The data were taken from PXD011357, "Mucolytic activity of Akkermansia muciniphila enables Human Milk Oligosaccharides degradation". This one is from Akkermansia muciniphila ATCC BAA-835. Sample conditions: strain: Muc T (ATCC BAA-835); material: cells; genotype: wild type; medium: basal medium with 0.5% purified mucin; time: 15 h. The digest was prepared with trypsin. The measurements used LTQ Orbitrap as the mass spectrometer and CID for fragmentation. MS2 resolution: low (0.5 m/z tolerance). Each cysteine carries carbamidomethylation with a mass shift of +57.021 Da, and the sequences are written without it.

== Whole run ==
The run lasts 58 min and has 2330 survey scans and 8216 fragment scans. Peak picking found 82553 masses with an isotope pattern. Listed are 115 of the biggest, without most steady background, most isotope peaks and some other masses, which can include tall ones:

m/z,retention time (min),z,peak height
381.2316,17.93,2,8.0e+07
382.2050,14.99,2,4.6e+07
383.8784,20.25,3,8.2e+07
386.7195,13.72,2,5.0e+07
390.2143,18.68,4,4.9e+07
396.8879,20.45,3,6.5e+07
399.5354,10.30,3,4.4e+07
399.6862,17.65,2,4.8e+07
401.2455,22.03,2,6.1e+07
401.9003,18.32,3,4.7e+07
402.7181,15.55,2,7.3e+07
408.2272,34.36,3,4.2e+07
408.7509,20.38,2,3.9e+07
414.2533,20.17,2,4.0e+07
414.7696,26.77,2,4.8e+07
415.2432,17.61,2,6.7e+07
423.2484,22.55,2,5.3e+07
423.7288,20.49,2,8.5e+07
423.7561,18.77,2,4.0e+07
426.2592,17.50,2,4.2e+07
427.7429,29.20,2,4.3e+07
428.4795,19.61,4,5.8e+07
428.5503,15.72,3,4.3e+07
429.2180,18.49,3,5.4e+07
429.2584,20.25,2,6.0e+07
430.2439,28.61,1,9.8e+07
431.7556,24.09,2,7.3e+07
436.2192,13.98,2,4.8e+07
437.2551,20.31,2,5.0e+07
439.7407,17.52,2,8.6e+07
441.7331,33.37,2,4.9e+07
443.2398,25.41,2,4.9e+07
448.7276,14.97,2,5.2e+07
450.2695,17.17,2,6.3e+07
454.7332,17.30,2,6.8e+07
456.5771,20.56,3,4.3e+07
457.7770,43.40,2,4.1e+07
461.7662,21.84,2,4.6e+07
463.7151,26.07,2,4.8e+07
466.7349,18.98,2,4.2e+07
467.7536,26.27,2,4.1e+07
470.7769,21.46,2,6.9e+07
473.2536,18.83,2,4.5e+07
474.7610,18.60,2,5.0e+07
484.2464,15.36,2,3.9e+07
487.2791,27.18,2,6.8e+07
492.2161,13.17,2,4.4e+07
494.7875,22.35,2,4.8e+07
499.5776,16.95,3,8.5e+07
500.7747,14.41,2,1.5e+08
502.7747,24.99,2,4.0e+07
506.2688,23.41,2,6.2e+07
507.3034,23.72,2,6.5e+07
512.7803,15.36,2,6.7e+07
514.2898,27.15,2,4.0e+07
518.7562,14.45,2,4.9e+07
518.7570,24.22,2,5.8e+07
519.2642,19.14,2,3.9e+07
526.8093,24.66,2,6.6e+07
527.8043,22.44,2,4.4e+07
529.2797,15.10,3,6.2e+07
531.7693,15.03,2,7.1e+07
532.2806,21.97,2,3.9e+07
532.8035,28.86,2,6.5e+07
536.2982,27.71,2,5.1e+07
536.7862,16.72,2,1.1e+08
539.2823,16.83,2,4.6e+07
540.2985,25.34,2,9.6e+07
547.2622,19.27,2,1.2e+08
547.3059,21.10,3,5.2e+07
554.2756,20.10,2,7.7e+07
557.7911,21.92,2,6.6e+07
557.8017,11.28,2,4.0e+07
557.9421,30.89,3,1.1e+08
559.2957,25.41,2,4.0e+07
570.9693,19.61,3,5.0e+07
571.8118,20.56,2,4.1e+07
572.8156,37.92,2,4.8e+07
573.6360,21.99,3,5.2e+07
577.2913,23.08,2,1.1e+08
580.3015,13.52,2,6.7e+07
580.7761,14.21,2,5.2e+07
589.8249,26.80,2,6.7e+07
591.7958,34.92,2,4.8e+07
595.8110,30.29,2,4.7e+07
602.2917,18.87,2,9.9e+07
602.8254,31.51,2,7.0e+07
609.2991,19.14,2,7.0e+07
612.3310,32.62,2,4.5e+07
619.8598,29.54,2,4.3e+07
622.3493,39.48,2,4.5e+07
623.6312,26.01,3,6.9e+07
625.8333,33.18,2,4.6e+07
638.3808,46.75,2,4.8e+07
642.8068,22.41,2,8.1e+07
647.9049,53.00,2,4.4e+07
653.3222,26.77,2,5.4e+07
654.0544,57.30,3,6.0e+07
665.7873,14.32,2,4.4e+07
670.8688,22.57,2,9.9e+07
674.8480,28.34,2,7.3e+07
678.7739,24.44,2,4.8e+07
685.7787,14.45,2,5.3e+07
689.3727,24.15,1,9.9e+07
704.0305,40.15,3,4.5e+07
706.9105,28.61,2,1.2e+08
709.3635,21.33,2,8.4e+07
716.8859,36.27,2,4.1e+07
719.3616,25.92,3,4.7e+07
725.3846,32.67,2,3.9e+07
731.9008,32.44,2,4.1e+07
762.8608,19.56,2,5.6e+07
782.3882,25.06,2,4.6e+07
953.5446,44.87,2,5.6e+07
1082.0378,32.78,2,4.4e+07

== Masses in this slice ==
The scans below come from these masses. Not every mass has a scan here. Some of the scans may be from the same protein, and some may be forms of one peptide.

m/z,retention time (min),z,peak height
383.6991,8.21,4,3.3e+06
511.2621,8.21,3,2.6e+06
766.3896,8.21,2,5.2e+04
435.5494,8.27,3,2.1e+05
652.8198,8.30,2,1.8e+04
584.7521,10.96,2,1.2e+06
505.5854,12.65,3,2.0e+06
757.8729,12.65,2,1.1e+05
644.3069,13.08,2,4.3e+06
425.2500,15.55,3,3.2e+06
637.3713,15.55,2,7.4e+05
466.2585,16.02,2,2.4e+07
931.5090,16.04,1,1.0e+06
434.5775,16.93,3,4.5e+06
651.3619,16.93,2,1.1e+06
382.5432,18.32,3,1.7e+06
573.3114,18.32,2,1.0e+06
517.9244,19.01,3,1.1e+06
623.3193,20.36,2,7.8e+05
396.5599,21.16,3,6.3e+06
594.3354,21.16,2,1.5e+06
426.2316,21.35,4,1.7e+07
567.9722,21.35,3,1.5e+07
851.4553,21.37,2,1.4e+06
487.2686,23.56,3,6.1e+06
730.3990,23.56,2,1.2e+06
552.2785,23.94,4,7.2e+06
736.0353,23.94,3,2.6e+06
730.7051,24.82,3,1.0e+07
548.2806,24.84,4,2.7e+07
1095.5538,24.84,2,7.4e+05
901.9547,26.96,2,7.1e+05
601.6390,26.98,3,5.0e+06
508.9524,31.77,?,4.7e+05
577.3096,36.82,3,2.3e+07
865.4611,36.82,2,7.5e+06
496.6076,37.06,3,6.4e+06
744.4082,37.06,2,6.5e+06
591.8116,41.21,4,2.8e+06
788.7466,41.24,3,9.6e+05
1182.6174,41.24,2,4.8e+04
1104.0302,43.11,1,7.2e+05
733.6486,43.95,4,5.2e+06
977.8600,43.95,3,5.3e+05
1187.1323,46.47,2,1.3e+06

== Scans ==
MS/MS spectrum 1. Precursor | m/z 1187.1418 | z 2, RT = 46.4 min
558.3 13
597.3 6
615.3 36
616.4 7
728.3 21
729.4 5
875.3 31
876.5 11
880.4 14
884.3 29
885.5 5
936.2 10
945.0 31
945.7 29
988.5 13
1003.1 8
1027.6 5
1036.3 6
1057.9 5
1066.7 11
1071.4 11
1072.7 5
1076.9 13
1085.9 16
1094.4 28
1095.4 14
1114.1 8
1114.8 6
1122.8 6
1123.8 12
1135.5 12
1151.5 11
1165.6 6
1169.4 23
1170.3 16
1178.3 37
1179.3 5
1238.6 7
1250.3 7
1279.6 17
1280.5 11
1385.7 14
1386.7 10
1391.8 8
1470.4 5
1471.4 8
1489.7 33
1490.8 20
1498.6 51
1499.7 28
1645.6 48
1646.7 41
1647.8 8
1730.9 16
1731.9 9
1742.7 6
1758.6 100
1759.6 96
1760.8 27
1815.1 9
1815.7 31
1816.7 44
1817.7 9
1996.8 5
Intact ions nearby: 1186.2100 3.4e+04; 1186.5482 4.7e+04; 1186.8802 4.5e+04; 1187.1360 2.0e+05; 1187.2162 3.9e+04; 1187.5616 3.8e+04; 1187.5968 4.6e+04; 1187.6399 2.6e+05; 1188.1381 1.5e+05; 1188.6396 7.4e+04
Likeliest peptide: AGLQDENRPIGSFLFLGPTGVGK
Probability correct: 90%
From: Chaperone protein ClpB (clpB, B2UQD4)
Peaks accounted for: 558.3 is y6+, 615.3 is y7+, 616.4 is y7+ M+1, 728.3 is y8+, 729.4 is y8+ M+1, 875.3 is y9+, 876.5 is y9+ M+1, 880.4 is y17++, 884.3 is b8+, 885.5 is b8+ M+1, 945.0 is y18++, 988.5 is y10+, 1066.7 is y20++, 1094.4 is b10+, 1095.4 is b10+ M+1, 1122.8 is y21++, 1135.5 is y11+, 1151.5 is b11+, 1178.3 is prec-H2O++, 1238.6 is b12+, 1279.6 is y13+, 1280.5 is y13+ M+1, 1385.7 is b13+, 1386.7 is b13+ M+1, 1489.7 is y15+, 1490.8 is y15+ M+1, 1498.6 is b14+, 1499.7 is b14+ M+1, 1645.6 is y16+ or b15+, 1742.7 is y17-NH3+, 1758.6 is b16+, 1815.7 is b17+, 1996.8 is b19-NH3+

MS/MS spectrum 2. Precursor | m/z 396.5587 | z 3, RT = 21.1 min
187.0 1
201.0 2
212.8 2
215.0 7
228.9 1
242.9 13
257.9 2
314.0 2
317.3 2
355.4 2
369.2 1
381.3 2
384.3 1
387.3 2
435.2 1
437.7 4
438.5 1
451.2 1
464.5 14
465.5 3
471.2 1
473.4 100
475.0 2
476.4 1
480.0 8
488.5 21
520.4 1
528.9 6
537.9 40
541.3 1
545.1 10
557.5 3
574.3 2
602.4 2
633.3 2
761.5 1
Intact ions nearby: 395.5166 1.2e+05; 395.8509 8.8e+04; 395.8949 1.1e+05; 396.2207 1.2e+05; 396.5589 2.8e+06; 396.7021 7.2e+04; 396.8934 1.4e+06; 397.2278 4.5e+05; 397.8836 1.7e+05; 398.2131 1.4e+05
Likeliest peptide: IEALKLESER
Probability correct: 99%
From: Chaperone protein ClpB (clpB, B2UQD4)
Peaks accounted for: 215.0 is a2+, 242.9 is b2+, 381.3 is y6++, 437.7 is y7++, 464.5 is y8-H2O++ or y8-NH3++, 473.4 is y8++, 537.9 is y9++, 633.3 is y5+

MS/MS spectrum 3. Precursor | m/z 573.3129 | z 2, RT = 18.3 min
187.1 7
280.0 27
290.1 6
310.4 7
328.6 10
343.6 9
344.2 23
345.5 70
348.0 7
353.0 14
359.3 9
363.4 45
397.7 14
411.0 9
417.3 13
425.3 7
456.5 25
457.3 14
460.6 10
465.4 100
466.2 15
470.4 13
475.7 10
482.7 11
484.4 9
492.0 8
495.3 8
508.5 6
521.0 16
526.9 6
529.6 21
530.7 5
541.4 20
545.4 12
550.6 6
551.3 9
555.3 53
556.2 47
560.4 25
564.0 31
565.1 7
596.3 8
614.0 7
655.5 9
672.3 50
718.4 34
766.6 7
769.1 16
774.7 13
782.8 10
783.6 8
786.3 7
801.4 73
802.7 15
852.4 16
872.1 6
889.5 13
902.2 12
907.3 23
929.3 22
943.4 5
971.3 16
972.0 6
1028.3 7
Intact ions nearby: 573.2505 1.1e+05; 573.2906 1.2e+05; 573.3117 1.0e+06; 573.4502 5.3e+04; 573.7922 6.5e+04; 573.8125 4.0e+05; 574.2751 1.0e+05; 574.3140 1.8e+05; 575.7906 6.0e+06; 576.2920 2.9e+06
Likeliest peptide: SEKEVLDAVR
Probability correct: 99%
From: Chaperone protein ClpB (clpB, B2UQD4)
Peaks accounted for: 465.4 is y8++, 529.6 is y9++, 555.3 is b5-H2O+, 564.0 is prec-H2O++, 672.3 is y6+, 801.4 is y7+, 929.3 is y8+, 943.4 is a9+, 971.3 is b9+

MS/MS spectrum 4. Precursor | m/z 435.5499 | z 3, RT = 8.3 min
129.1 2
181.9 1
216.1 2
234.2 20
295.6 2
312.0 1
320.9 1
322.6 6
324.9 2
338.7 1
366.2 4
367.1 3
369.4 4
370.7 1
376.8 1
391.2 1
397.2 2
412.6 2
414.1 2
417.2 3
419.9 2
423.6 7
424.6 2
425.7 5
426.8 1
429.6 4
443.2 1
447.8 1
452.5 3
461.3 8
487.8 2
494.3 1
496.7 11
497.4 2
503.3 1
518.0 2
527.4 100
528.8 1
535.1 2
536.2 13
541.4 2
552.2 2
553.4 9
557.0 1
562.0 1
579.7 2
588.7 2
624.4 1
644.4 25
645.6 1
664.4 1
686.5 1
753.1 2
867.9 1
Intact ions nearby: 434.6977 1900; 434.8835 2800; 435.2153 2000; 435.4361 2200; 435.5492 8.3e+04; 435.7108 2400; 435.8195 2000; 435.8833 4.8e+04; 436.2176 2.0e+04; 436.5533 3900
Likeliest peptide: QALAKEEDADSK
Probability correct: 99%
From: Chaperone protein ClpB (clpB, B2UQD4)
Peaks accounted for: 129.1 is y1-H2O+, 216.1 is y2-H2O+, 234.2 is y2+, 366.2 is b4-H2O+, 369.4 is y10+++, 429.6 is prec-H2O+++, 461.3 is y8++, 487.8 is y9-H2O++, 496.7 is y9++, 527.4 is b10-H2O++, 536.2 is b10++, 553.4 is y10++

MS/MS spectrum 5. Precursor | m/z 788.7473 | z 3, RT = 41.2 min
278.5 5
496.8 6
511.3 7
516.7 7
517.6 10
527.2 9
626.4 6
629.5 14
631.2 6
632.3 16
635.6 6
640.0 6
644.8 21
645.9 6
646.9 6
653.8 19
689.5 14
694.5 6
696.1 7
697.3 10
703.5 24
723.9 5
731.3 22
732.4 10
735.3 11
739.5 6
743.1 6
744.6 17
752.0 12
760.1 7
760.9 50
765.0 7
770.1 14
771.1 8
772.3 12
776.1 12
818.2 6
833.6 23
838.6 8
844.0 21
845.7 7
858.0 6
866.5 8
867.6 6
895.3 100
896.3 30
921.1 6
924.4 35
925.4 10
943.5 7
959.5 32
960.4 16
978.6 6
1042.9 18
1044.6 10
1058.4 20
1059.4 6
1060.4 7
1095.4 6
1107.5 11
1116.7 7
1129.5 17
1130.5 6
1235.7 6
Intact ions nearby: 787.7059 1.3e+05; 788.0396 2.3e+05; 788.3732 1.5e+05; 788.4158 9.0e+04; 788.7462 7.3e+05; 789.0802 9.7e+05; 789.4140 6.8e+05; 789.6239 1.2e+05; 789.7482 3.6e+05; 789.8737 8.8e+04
Likeliest peptide: YISDRFLPDKAVDLVDEAAAR
Probability correct: 99%
From: Chaperone protein ClpB (clpB, B2UQD4)
Peaks accounted for: 496.8 is b8++, 629.5 is y12++ or y17+++, 632.3 is y6+, 644.8 is b11-H2O++, 653.8 is b11++, 703.5 is b12++, 731.3 is y7+, 732.4 is y7+ M+1, 735.3 is y14++, 752.0 is b13-H2O++, 760.9 is b13++, 858.0 is b15-H2O++, 895.3 is b7+, 896.3 is b7+ M+1, 924.4 is b16++, 943.5 is y17++, 959.5 is y9+, 960.4 is y9+ M+1, 1044.6 is y19++, 1058.4 is y10+, 1059.4 is y10+ M+1, 1107.5 is b9+, 1129.5 is y11+, 1130.5 is y11+ M+1, 1235.7 is b10+

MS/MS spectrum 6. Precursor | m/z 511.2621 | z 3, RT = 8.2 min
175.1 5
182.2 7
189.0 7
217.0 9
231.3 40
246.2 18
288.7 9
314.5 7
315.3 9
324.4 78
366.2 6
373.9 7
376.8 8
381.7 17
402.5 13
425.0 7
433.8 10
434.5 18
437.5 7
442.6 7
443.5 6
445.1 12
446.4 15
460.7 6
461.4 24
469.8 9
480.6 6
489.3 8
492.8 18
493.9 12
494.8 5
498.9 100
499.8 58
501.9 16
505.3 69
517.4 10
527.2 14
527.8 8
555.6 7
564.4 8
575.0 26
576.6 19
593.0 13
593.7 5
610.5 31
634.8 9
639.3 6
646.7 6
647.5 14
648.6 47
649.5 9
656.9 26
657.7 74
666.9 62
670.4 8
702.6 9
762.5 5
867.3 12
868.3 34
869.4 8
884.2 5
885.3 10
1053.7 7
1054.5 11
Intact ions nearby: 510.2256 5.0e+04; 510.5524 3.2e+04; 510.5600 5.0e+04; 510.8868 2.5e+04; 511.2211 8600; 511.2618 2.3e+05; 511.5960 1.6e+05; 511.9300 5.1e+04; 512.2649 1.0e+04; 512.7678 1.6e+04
Relative to scan 4, the neutral mass is about 227.14 Da heavier. Shifted by that mass, divided by the ion's charge: scan 4's y2+ to 461.4 (y4+ here), y8++ to 575.0 (y10++ here), y9++ to 610.5 (y11++ here), y10++ to 666.9 (y12++ here), y10+++ to 445.1 (y12+++ here).
Likeliest peptide: QALAKEEDADSKAR
Probability correct: 99%
From: Chaperone protein ClpB (clpB, B2UQD4)
Peaks accounted for: 175.1 is y1+, 182.2 is b2-H2O+, 231.3 is y4++, 246.2 is y2+, 288.7 is y5++, 324.4 is y6++, 376.8 is b7-H2O++, 381.7 is y7++, 434.5 is b8-H2O++, 445.1 is y12+++, 446.4 is y8++, 461.4 is y4+, 469.8 is b9-H2O++, 501.9 is y9-H2O++, 505.3 is prec-H2O+++, 575.0 is y10++, 576.6 is y5+, 610.5 is y11++, 647.5 is y6+, 666.9 is y12++, 670.4 is b13-H2O++, 702.6 is y13++, 762.5 is y7+

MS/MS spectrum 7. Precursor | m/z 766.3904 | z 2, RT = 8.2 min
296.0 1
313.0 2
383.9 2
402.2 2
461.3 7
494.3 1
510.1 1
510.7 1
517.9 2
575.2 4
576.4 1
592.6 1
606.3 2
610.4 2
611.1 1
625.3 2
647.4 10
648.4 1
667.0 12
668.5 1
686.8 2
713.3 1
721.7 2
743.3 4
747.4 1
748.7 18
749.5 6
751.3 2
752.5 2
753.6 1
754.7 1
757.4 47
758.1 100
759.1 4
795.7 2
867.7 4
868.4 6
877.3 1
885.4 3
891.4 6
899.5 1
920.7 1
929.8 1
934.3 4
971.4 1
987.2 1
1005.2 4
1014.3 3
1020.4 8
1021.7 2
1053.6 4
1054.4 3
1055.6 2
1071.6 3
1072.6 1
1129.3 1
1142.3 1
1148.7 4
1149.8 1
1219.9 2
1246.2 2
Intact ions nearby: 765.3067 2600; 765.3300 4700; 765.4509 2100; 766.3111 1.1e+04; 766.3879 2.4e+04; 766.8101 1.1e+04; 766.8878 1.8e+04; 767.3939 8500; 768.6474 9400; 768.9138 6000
Same neutral mass as scan 6, in a different charge state and at about the same time. The peaks in common include that scan's y4+, y6+ and y12++.
Likeliest peptide: QALAKEEDADSKAR
Probability correct: 99%
From: Chaperone protein ClpB (clpB, B2UQD4)
Peaks accounted for: 313.0 is b3+, 461.3 is y4+, 647.4 is y6+, 648.4 is y6+ M+1, 667.0 is y12++, 752.5 is b7-H2O+, 753.6 is b7-H2O+ M+1, 757.4 is prec-H2O++, 868.4 is b8-NH3+, 885.4 is b8+, 891.4 is y8+, 1020.4 is y9+, 1053.6 is b10-H2O+, 1071.6 is b10+, 1072.6 is b10+ M+1, 1148.7 is y10+, 1149.8 is y10+ M+1

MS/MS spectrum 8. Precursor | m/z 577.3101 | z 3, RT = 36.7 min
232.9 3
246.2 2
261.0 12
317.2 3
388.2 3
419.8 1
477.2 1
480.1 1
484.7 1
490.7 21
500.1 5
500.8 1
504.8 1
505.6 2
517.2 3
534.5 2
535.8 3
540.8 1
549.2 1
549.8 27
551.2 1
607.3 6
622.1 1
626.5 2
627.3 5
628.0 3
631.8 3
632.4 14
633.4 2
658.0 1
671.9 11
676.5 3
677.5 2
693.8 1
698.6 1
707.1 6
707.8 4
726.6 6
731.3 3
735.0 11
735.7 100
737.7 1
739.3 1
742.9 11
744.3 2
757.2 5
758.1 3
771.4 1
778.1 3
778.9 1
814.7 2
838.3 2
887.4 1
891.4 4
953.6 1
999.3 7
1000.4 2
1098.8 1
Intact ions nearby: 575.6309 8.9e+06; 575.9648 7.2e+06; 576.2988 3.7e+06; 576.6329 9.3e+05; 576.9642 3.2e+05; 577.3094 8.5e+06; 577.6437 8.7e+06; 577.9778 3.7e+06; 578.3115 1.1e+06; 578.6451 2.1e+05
Compared with scan 5, this peptide measures about 634.31 Da lighter. The peaks in common include that scan's y6+, y7+ and y14++. Shifted by that mass, divided by the ion's charge: that scan's b7+ to 261.0 (b2+ here), b16++ to 607.3 (b11++ here).
Likeliest peptide: FLPDKAVDLVDEAAAR
Probability correct: 99%
From: Chaperone protein ClpB (clpB, B2UQD4)
Peaks accounted for: 246.2 is y2+, 261.0 is b2+, 317.2 is y3+, 388.2 is y4+, 490.7 is y14+++, 517.2 is y5+, 549.8 is b10++, 607.3 is b11++, 632.4 is y6+, 633.4 is y6+ M+1, 671.9 is b12++, 731.3 is y7+, 735.7 is y14++, 742.9 is b14++, 999.3 is b9+, 1000.4 is b9+ M+1

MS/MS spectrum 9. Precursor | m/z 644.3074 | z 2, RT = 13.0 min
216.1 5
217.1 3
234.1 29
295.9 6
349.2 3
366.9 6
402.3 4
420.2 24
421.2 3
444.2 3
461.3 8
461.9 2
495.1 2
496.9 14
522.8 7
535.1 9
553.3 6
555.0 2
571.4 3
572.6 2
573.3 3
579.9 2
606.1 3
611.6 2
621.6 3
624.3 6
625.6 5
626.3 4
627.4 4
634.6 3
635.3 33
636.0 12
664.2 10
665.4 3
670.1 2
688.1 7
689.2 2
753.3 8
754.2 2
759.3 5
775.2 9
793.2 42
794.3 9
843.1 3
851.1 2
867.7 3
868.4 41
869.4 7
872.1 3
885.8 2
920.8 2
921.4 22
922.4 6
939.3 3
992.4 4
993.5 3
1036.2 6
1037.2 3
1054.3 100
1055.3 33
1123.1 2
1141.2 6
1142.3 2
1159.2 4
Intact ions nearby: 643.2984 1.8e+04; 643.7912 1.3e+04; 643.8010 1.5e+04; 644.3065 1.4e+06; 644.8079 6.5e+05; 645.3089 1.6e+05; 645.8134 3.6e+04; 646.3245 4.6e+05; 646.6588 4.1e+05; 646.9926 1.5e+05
Relative to scan 4, the neutral mass is about 17.03 Da lighter. Recurring here: scan 4's y2+, y9++ and y10++.
Likeliest peptide: [Gln->pyro-Glu]-QALAKEEDADSK
Probability correct: 99%
From: Chaperone protein ClpB (clpB, B2UQD4)
Peaks accounted for: 216.1 is y2-H2O+, 234.1 is y2+, 420.2 is y4+, 421.2 is y4+ M+1, 496.9 is y9++, 535.1 is y5+, 553.3 is y10++, 624.3 is b6+, 635.3 is prec-H2O++, 636.0 is prec-NH3++, 664.2 is y6+, 665.4 is y6+ M+1, 753.3 is b7+, 754.2 is b7+ M+1, 775.2 is y7-H2O+, 793.2 is y7+, 794.3 is y7+ M+1, 868.4 is b8+, 869.4 is b8+ M+1, 921.4 is y8+, 939.3 is b9+, 992.4 is y9+, 993.5 is y9+ M+1, 1054.3 is b10+, 1055.3 is b10+ M+1

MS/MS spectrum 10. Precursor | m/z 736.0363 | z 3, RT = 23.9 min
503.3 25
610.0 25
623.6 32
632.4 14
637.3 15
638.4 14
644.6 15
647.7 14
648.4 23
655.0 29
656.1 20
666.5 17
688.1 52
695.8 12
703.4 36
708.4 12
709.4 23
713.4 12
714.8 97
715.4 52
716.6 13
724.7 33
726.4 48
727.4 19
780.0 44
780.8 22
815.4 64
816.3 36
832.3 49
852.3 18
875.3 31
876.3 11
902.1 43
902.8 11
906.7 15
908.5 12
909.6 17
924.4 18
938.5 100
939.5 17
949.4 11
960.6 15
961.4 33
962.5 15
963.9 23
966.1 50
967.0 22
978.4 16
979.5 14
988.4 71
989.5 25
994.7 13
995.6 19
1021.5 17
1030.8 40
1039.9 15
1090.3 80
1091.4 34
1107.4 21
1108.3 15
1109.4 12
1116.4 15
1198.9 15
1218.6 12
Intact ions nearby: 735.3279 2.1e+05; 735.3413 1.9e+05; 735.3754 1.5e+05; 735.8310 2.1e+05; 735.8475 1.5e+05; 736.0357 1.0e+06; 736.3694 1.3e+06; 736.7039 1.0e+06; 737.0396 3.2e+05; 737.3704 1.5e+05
Likeliest peptide: M[Oxidation]QKEDGGLLKEEVTEGDIAK
Probability correct: 99%
From: Chaperone protein ClpB (clpB, B2UQD4)
Peaks accounted for: 503.3 is y5+, 610.0 is y11++, 623.6 is b11++, 666.5 is y12++, 688.1 is b12++, 780.0 is y15++, 832.3 is y8+, 852.3 is b15++, 875.3 is b8+, 876.3 is b8+ M+1, 902.1 is y17++, 938.5 is b17++, 961.4 is y9+, 962.5 is y9+ M+1, 966.1 is y18++, 988.4 is b9+, 989.5 is b9+ M+1, 1030.8 is b19++, 1090.3 is y10+, 1091.4 is y10+ M+1, 1116.4 is b10+, 1218.6 is y11+

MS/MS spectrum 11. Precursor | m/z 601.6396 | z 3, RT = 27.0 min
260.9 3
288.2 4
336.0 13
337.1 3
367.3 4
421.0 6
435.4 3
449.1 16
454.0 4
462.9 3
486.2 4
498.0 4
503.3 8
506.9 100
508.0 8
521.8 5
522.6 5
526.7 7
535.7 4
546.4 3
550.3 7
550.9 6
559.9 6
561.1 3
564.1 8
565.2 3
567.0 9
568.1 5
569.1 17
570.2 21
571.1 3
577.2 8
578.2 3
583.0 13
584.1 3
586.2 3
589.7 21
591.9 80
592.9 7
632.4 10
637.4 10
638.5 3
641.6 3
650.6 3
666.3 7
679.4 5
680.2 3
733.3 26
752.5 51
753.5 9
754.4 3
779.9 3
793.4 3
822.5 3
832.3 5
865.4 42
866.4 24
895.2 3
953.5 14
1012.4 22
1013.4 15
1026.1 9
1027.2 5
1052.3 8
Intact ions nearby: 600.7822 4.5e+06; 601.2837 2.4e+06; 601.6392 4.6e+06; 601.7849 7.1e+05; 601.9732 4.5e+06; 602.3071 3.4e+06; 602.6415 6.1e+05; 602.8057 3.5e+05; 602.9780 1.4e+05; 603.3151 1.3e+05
Likeliest peptide: EDGGLLKEEVTEGDIAK
Probability correct: 90%
From: Chaperone protein ClpB (clpB, B2UQD4)
Peaks accounted for: 503.3 is y5+, 577.2 is b11-H2O++, 632.4 is y6+, 679.4 is b13++, 733.3 is y7+, 793.4 is b15++, 953.5 is b9-H2O+

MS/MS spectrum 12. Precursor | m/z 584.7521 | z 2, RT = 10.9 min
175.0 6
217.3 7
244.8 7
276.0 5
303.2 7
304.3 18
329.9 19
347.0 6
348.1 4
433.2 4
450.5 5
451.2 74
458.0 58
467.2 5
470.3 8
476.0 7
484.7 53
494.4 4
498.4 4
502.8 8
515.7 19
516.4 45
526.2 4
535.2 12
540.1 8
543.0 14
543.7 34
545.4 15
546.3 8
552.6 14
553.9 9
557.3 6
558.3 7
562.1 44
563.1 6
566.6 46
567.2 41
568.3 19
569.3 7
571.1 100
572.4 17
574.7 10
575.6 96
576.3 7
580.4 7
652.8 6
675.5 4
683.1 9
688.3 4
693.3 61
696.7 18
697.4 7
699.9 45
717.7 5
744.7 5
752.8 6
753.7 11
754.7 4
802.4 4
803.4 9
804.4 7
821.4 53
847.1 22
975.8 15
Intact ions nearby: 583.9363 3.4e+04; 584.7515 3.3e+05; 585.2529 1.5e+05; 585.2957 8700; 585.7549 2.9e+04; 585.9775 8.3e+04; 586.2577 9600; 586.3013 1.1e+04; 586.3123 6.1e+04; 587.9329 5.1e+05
Likeliest peptide: EAM[Oxidation]QLEM[Oxidation]ER
Probability correct: 99%
From: Chaperone protein ClpB (clpB, B2UQD4)
Peaks accounted for: 175.0 is y1+, 304.3 is y2+, 329.9 is b3-H2O+, 433.2 is y3-H2O+, 451.2 is y3+, 484.7 is y7++, 572.4 is b5-NH3+, 575.6 is prec-H2O++, 693.3 is y5+, 803.4 is y6-H2O+, 821.4 is y6+

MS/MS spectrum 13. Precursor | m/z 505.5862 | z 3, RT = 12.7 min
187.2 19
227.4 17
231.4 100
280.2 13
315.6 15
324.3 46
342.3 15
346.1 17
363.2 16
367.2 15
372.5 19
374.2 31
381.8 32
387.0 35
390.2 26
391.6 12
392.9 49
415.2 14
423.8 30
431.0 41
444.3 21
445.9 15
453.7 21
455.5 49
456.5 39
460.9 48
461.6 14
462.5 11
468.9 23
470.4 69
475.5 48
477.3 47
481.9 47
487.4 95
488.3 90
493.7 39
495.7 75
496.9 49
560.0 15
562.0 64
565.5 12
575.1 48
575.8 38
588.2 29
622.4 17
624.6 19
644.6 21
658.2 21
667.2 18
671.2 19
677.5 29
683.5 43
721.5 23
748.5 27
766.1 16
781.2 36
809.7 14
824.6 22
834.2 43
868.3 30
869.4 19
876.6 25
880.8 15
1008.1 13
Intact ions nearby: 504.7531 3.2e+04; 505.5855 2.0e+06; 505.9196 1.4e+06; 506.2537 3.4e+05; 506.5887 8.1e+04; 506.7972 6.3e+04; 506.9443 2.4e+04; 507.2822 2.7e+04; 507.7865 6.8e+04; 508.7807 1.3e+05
Relative to scan 6, the neutral mass is about 17.03 Da lighter. Shared peaks include that scan's y4+, y7++, y10++ and y12++.
Likeliest peptide: [Gln->pyro-Glu]-QALAKEEDADSKAR
Probability correct: 99%
From: Chaperone protein ClpB (clpB, B2UQD4)
Peaks accounted for: 367.2 is b4+, 374.2 is y3+, 381.8 is y7++, 423.8 is b12+++, 460.9 is y4+, 470.4 is b9++, 575.1 is y10++, 667.2 is y12++, 868.3 is b8+, 869.4 is b8+ M+1

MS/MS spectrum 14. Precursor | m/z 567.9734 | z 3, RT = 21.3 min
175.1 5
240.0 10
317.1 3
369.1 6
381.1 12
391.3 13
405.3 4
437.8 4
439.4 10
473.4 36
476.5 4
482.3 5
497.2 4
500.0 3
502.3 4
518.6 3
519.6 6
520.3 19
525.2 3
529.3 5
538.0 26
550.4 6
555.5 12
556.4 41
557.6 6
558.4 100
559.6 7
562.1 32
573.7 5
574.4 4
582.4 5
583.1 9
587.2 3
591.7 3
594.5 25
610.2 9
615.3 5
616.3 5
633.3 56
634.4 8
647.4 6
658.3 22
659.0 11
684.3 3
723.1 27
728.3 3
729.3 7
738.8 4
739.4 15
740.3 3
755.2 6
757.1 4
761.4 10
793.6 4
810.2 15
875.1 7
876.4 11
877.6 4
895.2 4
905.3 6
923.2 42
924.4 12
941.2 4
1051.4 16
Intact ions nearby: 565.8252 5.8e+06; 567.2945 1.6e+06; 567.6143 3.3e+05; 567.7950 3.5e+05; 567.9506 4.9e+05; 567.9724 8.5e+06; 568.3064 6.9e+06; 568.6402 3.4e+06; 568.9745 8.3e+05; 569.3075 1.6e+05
Compared with scan 2, this peptide measures about 514.24 Da heavier. The peaks in common include scan 2's y5+, y6++, y7++, y8++ and y9++.
Likeliest peptide: EQEKIEALKLESER
Probability correct: 99%
From: Chaperone protein ClpB (clpB, B2UQD4)
Peaks accounted for: 175.1 is y1+, 369.1 is b3-H2O+, 381.1 is y6++, 391.3 is y3+, 437.8 is y7++, 439.4 is y11+++, 473.4 is y8++, 497.2 is b4-H2O+, 502.3 is y4-H2O+, 520.3 is y4+, 538.0 is y9++, 562.1 is prec-H2O+++, 583.1 is b10-H2O++, 594.5 is y10++, 610.2 is b5-H2O+, 615.3 is y5-H2O+, 633.3 is y5+, 634.4 is y5+ M+1, 658.3 is y11++, 723.1 is y12++, 739.4 is b6-H2O+, 761.4 is y6+

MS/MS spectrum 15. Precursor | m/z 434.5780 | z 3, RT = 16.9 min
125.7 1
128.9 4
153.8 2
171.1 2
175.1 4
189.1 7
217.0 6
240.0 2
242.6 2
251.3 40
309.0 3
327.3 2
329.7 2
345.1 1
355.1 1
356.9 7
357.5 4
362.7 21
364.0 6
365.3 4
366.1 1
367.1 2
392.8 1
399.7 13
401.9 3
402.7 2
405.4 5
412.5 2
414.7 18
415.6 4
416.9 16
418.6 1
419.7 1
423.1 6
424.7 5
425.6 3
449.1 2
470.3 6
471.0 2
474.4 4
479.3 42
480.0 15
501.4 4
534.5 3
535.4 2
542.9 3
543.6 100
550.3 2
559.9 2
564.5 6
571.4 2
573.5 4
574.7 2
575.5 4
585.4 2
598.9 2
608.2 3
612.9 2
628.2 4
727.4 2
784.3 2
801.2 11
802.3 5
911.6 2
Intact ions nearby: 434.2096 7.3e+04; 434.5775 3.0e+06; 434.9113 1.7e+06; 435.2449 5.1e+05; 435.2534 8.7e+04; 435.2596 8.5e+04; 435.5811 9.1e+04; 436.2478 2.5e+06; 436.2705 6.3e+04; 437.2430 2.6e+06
Likeliest peptide: SEKEVLDAVRR
Probability correct: 99%
From: Chaperone protein ClpB (clpB, B2UQD4)
Peaks accounted for: 175.1 is y1+, 189.1 is a2+, 217.0 is b2+, 251.3 is y4++, 362.7 is y9+++, 365.3 is y6++, 399.7 is y10-H2O+++, 414.7 is y7++, 479.3 is y8++, 501.4 is y4+, 543.6 is y9++, 564.5 is b10++, 801.2 is b7+, 802.3 is b7+ M+1

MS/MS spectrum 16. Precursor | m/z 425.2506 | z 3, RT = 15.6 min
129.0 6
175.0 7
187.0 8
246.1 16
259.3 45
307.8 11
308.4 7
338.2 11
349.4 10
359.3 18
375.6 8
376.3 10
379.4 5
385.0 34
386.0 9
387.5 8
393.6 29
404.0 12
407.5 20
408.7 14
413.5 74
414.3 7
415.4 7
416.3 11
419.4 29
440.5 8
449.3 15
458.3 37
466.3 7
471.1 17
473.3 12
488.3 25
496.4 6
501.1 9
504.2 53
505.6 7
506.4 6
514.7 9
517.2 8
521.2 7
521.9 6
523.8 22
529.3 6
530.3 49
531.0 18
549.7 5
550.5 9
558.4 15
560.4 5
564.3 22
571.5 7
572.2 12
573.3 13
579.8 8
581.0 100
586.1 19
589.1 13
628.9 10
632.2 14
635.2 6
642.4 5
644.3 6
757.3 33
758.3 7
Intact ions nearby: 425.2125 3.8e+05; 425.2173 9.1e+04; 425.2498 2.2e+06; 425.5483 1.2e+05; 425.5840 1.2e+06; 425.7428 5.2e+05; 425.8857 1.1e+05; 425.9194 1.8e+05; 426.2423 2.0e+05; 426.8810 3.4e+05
Likeliest peptide: ITKDLADLKEK
Probability correct: 99%
From: Chaperone protein ClpB (clpB, B2UQD4)
Peaks accounted for: 129.0 is y1-H2O+, 187.0 is a2+, 259.3 is y4++, 379.4 is b7++, 404.0 is y3+, 419.4 is prec-H2O+++, 458.3 is b4+, 466.3 is y8++, 517.2 is y4+, 530.3 is y9++, 564.3 is b10++, 581.0 is y10++, 632.2 is y5+, 642.4 is b6+, 757.3 is b7+, 758.3 is b7+ M+1

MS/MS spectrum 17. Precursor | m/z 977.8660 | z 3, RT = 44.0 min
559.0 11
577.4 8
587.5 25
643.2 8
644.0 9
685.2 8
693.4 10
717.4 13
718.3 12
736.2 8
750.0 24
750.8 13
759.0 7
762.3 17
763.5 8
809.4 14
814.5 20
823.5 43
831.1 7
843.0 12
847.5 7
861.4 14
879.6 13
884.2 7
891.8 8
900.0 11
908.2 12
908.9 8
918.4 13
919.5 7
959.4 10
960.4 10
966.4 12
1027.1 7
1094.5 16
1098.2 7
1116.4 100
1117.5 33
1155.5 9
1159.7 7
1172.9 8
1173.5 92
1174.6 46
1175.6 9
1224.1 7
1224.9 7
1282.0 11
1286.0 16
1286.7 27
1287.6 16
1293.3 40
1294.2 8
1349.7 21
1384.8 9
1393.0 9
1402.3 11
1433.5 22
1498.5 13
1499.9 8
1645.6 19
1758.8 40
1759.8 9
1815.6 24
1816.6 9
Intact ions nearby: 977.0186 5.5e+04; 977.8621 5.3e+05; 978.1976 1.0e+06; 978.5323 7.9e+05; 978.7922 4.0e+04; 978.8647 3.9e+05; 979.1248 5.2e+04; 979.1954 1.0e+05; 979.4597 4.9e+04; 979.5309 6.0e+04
Relative to scan 1, this peptide measures about 558.31 Da heavier. Shared peaks include that scan's b8+, b10+, b14+, b16+ and b17+. Moved by the same mass, divided by the ion's charge: scan 1's y6+ to 1116.4 (y11+ here), y7+ to 1173.5 (y12+ here), y8+ to 1286.7 (y13+ here), y17++ to 1159.7 (y22++ here), y18++ to 1224.1 (y23++ here).
Likeliest peptide: AGLQDENRPIGSFLFLGPTGVGKTELSK
Probability correct: 90%
From: Chaperone protein ClpB (clpB, B2UQD4)
Peaks accounted for: 577.4 is y5+, 644.0 is y13++, 693.4 is b13++, 717.4 is y14++, 750.0 is b14++, 762.3 is y7+, 814.5 is b15-H2O++, 823.5 is b15++, 847.5 is y16++, 861.4 is y8+, 884.2 is b8+, 908.2 is b17++, 918.4 is y9+, 1027.1 is b20-H2O++, 1094.5 is b10+, 1116.4 is y11+, 1117.5 is y11+ M+1, 1155.5 is y12-H2O+, 1159.7 is y22++, 1173.5 is y12+, 1174.6 is y12+ M+1, 1224.1 is y23++, 1282.0 is y24++, 1286.7 is y13+, 1287.6 is y13+ M+1, 1293.3 is b25++, 1349.7 is b26++, 1393.0 is b27++ or y26-H2O++, 1402.3 is y26++, 1498.5 is b14+, 1645.6 is b15+, 1758.8 is b16+, 1759.8 is b16+ M+1, 1815.6 is b17+, 1816.6 is b17+ M+1

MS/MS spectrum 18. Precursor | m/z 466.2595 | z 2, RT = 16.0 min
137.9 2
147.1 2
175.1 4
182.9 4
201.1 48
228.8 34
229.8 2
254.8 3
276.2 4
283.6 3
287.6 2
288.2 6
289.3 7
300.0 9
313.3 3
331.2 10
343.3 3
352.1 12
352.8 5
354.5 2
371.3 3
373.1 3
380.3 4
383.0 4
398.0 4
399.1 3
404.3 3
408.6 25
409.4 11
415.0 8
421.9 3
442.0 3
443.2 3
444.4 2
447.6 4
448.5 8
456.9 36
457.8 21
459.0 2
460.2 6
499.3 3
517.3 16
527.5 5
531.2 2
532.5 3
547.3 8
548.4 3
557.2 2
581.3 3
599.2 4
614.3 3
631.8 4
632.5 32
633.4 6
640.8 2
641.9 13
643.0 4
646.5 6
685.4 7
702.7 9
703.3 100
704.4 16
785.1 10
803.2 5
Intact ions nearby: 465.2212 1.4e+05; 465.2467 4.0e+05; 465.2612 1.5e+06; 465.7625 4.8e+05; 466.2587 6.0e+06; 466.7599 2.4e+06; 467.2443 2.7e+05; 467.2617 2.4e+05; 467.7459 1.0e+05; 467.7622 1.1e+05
Against scan 16, this peptide measures about 342.23 Da lighter. Recurring here: that scan's y3+, y4+ and y5+. Moved by the same mass: scan 16's b6+ to 300.0 (b3+ here), b7+ to 415.0 (b4+ here).
Likeliest peptide: DLADLKEK
Probability correct: 99%
From: Chaperone protein ClpB (clpB, B2UQD4)
Peaks accounted for: 147.1 is y1+, 201.1 is a2+, 228.8 is b2+, 276.2 is y2+, 300.0 is b3+, 352.1 is y6++, 404.3 is y3+, 408.6 is y7++, 415.0 is b4+, 456.9 is prec-H2O++, 499.3 is y4-H2O+, 517.3 is y4+, 632.5 is y5+, 633.4 is y5+ M+1, 685.4 is y6-H2O+, 703.3 is y6+, 704.4 is y6+ M+1, 785.1 is b7+

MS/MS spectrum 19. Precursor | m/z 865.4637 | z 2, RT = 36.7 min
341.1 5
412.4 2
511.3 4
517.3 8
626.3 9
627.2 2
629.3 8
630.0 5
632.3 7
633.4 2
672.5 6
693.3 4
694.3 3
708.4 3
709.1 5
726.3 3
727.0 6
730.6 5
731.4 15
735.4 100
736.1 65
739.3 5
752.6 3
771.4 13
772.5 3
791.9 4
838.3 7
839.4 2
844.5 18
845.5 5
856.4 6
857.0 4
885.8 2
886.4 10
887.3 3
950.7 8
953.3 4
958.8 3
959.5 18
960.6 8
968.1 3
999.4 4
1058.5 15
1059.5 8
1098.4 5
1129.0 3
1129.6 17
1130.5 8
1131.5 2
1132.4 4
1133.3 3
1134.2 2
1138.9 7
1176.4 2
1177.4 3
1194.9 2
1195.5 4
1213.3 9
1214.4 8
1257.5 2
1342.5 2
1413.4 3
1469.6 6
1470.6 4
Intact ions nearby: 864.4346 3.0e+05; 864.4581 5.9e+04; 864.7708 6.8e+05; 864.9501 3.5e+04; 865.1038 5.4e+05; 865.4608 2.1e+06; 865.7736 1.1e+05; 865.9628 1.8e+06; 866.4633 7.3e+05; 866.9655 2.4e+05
The same neutral mass as scan 8, at another charge and at about the same time. Shared peaks include that scan's b9+, y5+, y6+, y7+ and y14++.
Likeliest peptide: FLPDKAVDLVDEAAAR
Probability correct: 99%
From: Chaperone protein ClpB (clpB, B2UQD4)
Peaks accounted for: 517.3 is y5+, 629.3 is y12++, 632.3 is y6+, 633.4 is y6+ M+1, 672.5 is b6+, 731.4 is y7+, 735.4 is y14++, 771.4 is b7+, 772.5 is b7+ M+1, 791.9 is y15++, 844.5 is y8+, 845.5 is y8+ M+1, 886.4 is b8+, 887.3 is b8+ M+1, 959.5 is y9+, 960.6 is y9+ M+1, 999.4 is b9+, 1058.5 is y10+, 1059.5 is y10+ M+1, 1129.6 is y11+, 1130.5 is y11+ M+1, 1195.5 is b11-H2O+

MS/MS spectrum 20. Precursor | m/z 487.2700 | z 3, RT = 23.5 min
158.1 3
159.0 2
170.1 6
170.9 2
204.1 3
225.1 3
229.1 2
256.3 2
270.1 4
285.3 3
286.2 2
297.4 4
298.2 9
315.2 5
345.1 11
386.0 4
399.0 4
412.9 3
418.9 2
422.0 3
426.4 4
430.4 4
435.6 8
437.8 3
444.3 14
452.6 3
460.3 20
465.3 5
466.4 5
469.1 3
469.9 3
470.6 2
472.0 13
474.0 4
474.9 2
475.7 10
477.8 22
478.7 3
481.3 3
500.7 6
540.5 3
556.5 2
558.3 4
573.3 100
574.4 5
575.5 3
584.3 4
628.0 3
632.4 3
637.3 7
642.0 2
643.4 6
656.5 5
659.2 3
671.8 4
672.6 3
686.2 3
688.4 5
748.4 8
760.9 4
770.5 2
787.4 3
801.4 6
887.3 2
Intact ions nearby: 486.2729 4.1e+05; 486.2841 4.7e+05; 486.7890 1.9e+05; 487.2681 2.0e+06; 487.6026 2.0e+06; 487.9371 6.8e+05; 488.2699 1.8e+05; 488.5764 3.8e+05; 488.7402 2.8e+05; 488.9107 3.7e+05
Likeliest peptide: WKSEKEVLDAVR
Probability correct: 99%
From: Chaperone protein ClpB (clpB, B2UQD4)
Peaks accounted for: 298.2 is b2-NH3+, 315.2 is b2+, 345.1 is y3+, 435.6 is b7-H2O++ or b7-NH3++, 444.3 is b7++, 460.3 is y4+, 465.3 is y8++, 573.3 is y5+, 574.4 is y5+ M+1, 637.3 is y11++, 643.4 is b11++, 801.4 is y7+

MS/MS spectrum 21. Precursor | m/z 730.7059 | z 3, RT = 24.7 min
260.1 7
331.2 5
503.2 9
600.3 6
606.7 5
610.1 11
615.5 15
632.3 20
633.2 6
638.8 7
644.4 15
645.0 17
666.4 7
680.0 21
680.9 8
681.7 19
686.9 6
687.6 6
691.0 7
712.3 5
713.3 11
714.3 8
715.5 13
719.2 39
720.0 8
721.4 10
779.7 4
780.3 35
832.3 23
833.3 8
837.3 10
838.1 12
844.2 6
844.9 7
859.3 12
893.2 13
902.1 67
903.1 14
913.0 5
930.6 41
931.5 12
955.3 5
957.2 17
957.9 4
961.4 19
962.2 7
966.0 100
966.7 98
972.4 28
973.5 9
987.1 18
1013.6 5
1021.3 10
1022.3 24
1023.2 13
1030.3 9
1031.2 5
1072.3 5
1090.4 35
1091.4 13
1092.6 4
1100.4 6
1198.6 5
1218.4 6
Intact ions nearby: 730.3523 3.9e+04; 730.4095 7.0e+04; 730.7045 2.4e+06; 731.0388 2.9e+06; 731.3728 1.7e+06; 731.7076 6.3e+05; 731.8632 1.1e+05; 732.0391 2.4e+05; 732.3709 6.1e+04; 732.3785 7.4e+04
Against scan 10, this peptide measures about 15.99 Da lighter. Recurring here: that scan's y8+, y9+, y10+, y11+, y11++, y12++, y17++ and y18++. Moved by the same mass, divided by the ion's charge: scan 10's b8+ to 859.3, b9+ to 972.4, b10+ to 1100.4, b11++ to 615.5, b12++ to 680.0.
Likeliest peptide: MQKEDGGLLKEEVTEGDIAK
Probability correct: 99%
From: Chaperone protein ClpB (clpB, B2UQD4)
Peaks accounted for: 260.1 is b2+, 331.2 is y3+, 503.2 is y5+, 610.1 is y11++, 615.5 is b11++, 632.3 is y6+, 633.2 is y6+ M+1, 644.4 is y18+++, 666.4 is y12++, 680.0 is b12++, 780.3 is y15++ or b14++, 832.3 is y8+, 833.3 is y8+ M+1, 837.3 is y16++, 844.9 is b15++, 859.3 is b8+, 902.1 is y17++, 930.6 is b17++, 955.3 is b9-NH3+, 957.2 is y18-H2O++, 961.4 is y9+, 962.2 is y9+ M+1, 966.0 is y18++, 972.4 is b9+, 973.5 is b9+ M+1, 987.1 is b18++, 1022.3 is b19++, 1030.3 is y19++, 1090.4 is y10+, 1091.4 is y10+ M+1, 1100.4 is b10+, 1218.4 is y11+

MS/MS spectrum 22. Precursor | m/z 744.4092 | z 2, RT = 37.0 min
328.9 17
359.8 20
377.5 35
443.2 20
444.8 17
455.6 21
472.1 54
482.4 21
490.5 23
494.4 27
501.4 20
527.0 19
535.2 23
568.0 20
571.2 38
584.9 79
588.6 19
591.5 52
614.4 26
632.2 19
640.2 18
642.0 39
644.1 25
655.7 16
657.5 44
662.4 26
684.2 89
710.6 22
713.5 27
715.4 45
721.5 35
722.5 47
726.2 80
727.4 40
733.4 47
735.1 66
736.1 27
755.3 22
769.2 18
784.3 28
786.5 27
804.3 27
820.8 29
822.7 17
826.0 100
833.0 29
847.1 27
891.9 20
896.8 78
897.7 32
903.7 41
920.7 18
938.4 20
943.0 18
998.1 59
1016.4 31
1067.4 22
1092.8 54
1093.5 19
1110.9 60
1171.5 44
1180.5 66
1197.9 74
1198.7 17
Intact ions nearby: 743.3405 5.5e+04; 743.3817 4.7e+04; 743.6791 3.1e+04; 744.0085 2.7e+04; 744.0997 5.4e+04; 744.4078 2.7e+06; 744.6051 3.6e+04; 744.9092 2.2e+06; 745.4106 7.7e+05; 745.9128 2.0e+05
Likeliest peptide: ITDAAIVAAATLSDR
Probability correct: 99%
From: Chaperone protein ClpB (clpB, B2UQD4)
Peaks accounted for: 472.1 is b5+, 662.4 is y6+, 684.2 is b7+, 733.4 is y7+, 735.1 is prec-H2O++, 755.3 is b8+, 804.3 is y8+, 1016.4 is y10+, 1093.5 is b12-H2O+

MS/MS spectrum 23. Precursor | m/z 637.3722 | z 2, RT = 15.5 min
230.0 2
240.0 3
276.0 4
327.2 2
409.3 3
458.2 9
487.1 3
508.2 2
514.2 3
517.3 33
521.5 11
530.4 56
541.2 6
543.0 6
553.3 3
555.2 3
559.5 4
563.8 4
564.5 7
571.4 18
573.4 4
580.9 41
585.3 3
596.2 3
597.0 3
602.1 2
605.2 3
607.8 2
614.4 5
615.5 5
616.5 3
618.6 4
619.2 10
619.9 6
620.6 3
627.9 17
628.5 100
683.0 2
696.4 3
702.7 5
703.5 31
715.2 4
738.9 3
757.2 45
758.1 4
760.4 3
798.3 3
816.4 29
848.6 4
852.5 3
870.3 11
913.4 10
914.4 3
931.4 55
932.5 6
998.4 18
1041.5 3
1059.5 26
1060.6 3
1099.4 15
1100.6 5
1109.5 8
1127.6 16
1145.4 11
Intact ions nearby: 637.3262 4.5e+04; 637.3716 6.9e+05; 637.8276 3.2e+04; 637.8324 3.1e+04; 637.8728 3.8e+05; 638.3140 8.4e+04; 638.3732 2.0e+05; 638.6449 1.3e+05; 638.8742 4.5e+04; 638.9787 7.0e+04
The same neutral mass as scan 16, in a different charge state and at about the same time. Recurring here: scan 16's b4+, b7+, y4+, y9++ and y10++.
Likeliest peptide: ITKDLADLKEK
Probability correct: 99%
From: Chaperone protein ClpB (clpB, B2UQD4)
Peaks accounted for: 276.0 is y2+, 458.2 is b4+, 517.3 is y4+, 521.5 is y9-H2O++, 530.4 is y9++, 553.3 is b5-H2O+, 571.4 is b5+, 580.9 is y10++, 628.5 is prec-H2O++, 703.5 is y6+, 757.2 is b7+, 758.1 is b7+ M+1, 798.3 is y7-H2O+, 816.4 is y7+, 852.5 is b8-H2O+, 870.3 is b8+, 913.4 is y8-H2O+, 931.4 is y8+, 932.5 is y8+ M+1, 998.4 is b9+, 1041.5 is y9-H2O+, 1059.5 is y9+, 1060.6 is y9+ M+1, 1109.5 is b10-H2O+, 1127.6 is b10+

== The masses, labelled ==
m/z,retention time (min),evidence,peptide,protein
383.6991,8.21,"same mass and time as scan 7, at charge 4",QALAKEEDADSKAR,clpB
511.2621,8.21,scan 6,QALAKEEDADSKAR,clpB
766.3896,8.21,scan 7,QALAKEEDADSKAR,clpB
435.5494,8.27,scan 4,QALAKEEDADSK,clpB
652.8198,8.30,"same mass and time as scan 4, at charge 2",QALAKEEDADSK,clpB
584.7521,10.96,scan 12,EAM[Oxidation]QLEM[Oxidation]ER,clpB
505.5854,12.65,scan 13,[Gln->pyro-Glu]-QALAKEEDADSKAR,clpB
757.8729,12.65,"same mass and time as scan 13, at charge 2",[Gln->pyro-Glu]-QALAKEEDADSKAR,clpB
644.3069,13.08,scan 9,[Gln->pyro-Glu]-QALAKEEDADSK,clpB
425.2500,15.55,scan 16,ITKDLADLKEK,clpB
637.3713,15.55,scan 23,ITKDLADLKEK,clpB
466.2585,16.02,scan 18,DLADLKEK,clpB
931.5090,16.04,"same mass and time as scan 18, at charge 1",DLADLKEK,clpB
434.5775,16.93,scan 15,SEKEVLDAVRR,clpB
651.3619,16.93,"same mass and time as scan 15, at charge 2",SEKEVLDAVRR,clpB
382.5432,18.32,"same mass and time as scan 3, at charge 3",SEKEVLDAVR,clpB
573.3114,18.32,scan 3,SEKEVLDAVR,clpB
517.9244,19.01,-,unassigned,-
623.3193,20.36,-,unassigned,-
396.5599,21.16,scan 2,IEALKLESER,clpB
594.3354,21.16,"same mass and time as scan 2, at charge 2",IEALKLESER,clpB
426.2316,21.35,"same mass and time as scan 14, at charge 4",EQEKIEALKLESER,clpB
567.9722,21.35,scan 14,EQEKIEALKLESER,clpB
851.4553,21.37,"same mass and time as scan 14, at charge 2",EQEKIEALKLESER,clpB
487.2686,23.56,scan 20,WKSEKEVLDAVR,clpB
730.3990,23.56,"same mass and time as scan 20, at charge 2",WKSEKEVLDAVR,clpB
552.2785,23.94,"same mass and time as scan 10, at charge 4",M[Oxidation]QKEDGGLLKEEVTEGDIAK,clpB
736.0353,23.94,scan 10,M[Oxidation]QKEDGGLLKEEVTEGDIAK,clpB
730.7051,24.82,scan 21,MQKEDGGLLKEEVTEGDIAK,clpB
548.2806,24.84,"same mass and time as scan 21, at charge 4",MQKEDGGLLKEEVTEGDIAK,clpB
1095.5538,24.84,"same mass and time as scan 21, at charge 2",MQKEDGGLLKEEVTEGDIAK,clpB
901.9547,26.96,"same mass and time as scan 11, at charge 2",EDGGLLKEEVTEGDIAK,clpB
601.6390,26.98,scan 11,EDGGLLKEEVTEGDIAK,clpB
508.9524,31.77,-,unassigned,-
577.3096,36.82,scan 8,FLPDKAVDLVDEAAAR,clpB
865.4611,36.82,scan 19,FLPDKAVDLVDEAAAR,clpB
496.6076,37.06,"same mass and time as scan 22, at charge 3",ITDAAIVAAATLSDR,clpB
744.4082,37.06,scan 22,ITDAAIVAAATLSDR,clpB
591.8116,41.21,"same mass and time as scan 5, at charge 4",YISDRFLPDKAVDLVDEAAAR,clpB
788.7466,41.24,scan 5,YISDRFLPDKAVDLVDEAAAR,clpB
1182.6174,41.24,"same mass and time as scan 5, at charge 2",YISDRFLPDKAVDLVDEAAAR,clpB
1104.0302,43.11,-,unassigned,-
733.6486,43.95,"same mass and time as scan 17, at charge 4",AGLQDENRPIGSFLFLGPTGVGKTELSK,clpB
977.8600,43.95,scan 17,AGLQDENRPIGSFLFLGPTGVGKTELSK,clpB
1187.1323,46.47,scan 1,AGLQDENRPIGSFLFLGPTGVGK,clpB

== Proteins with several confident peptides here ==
- Scans 1, 2, 3, 4, 5, 6, 7, 8, 9, 10, 11, 12, 13, 14, 15, 16, 17, 18, 19, 20, 21, 22 and 23: 17 peptides of Chaperone protein ClpB (clpB, B2UQD4). These scans cover residues 364-399, 417-439, 443-453, 461-487, 522-541 and 592-619 of its 860 residues.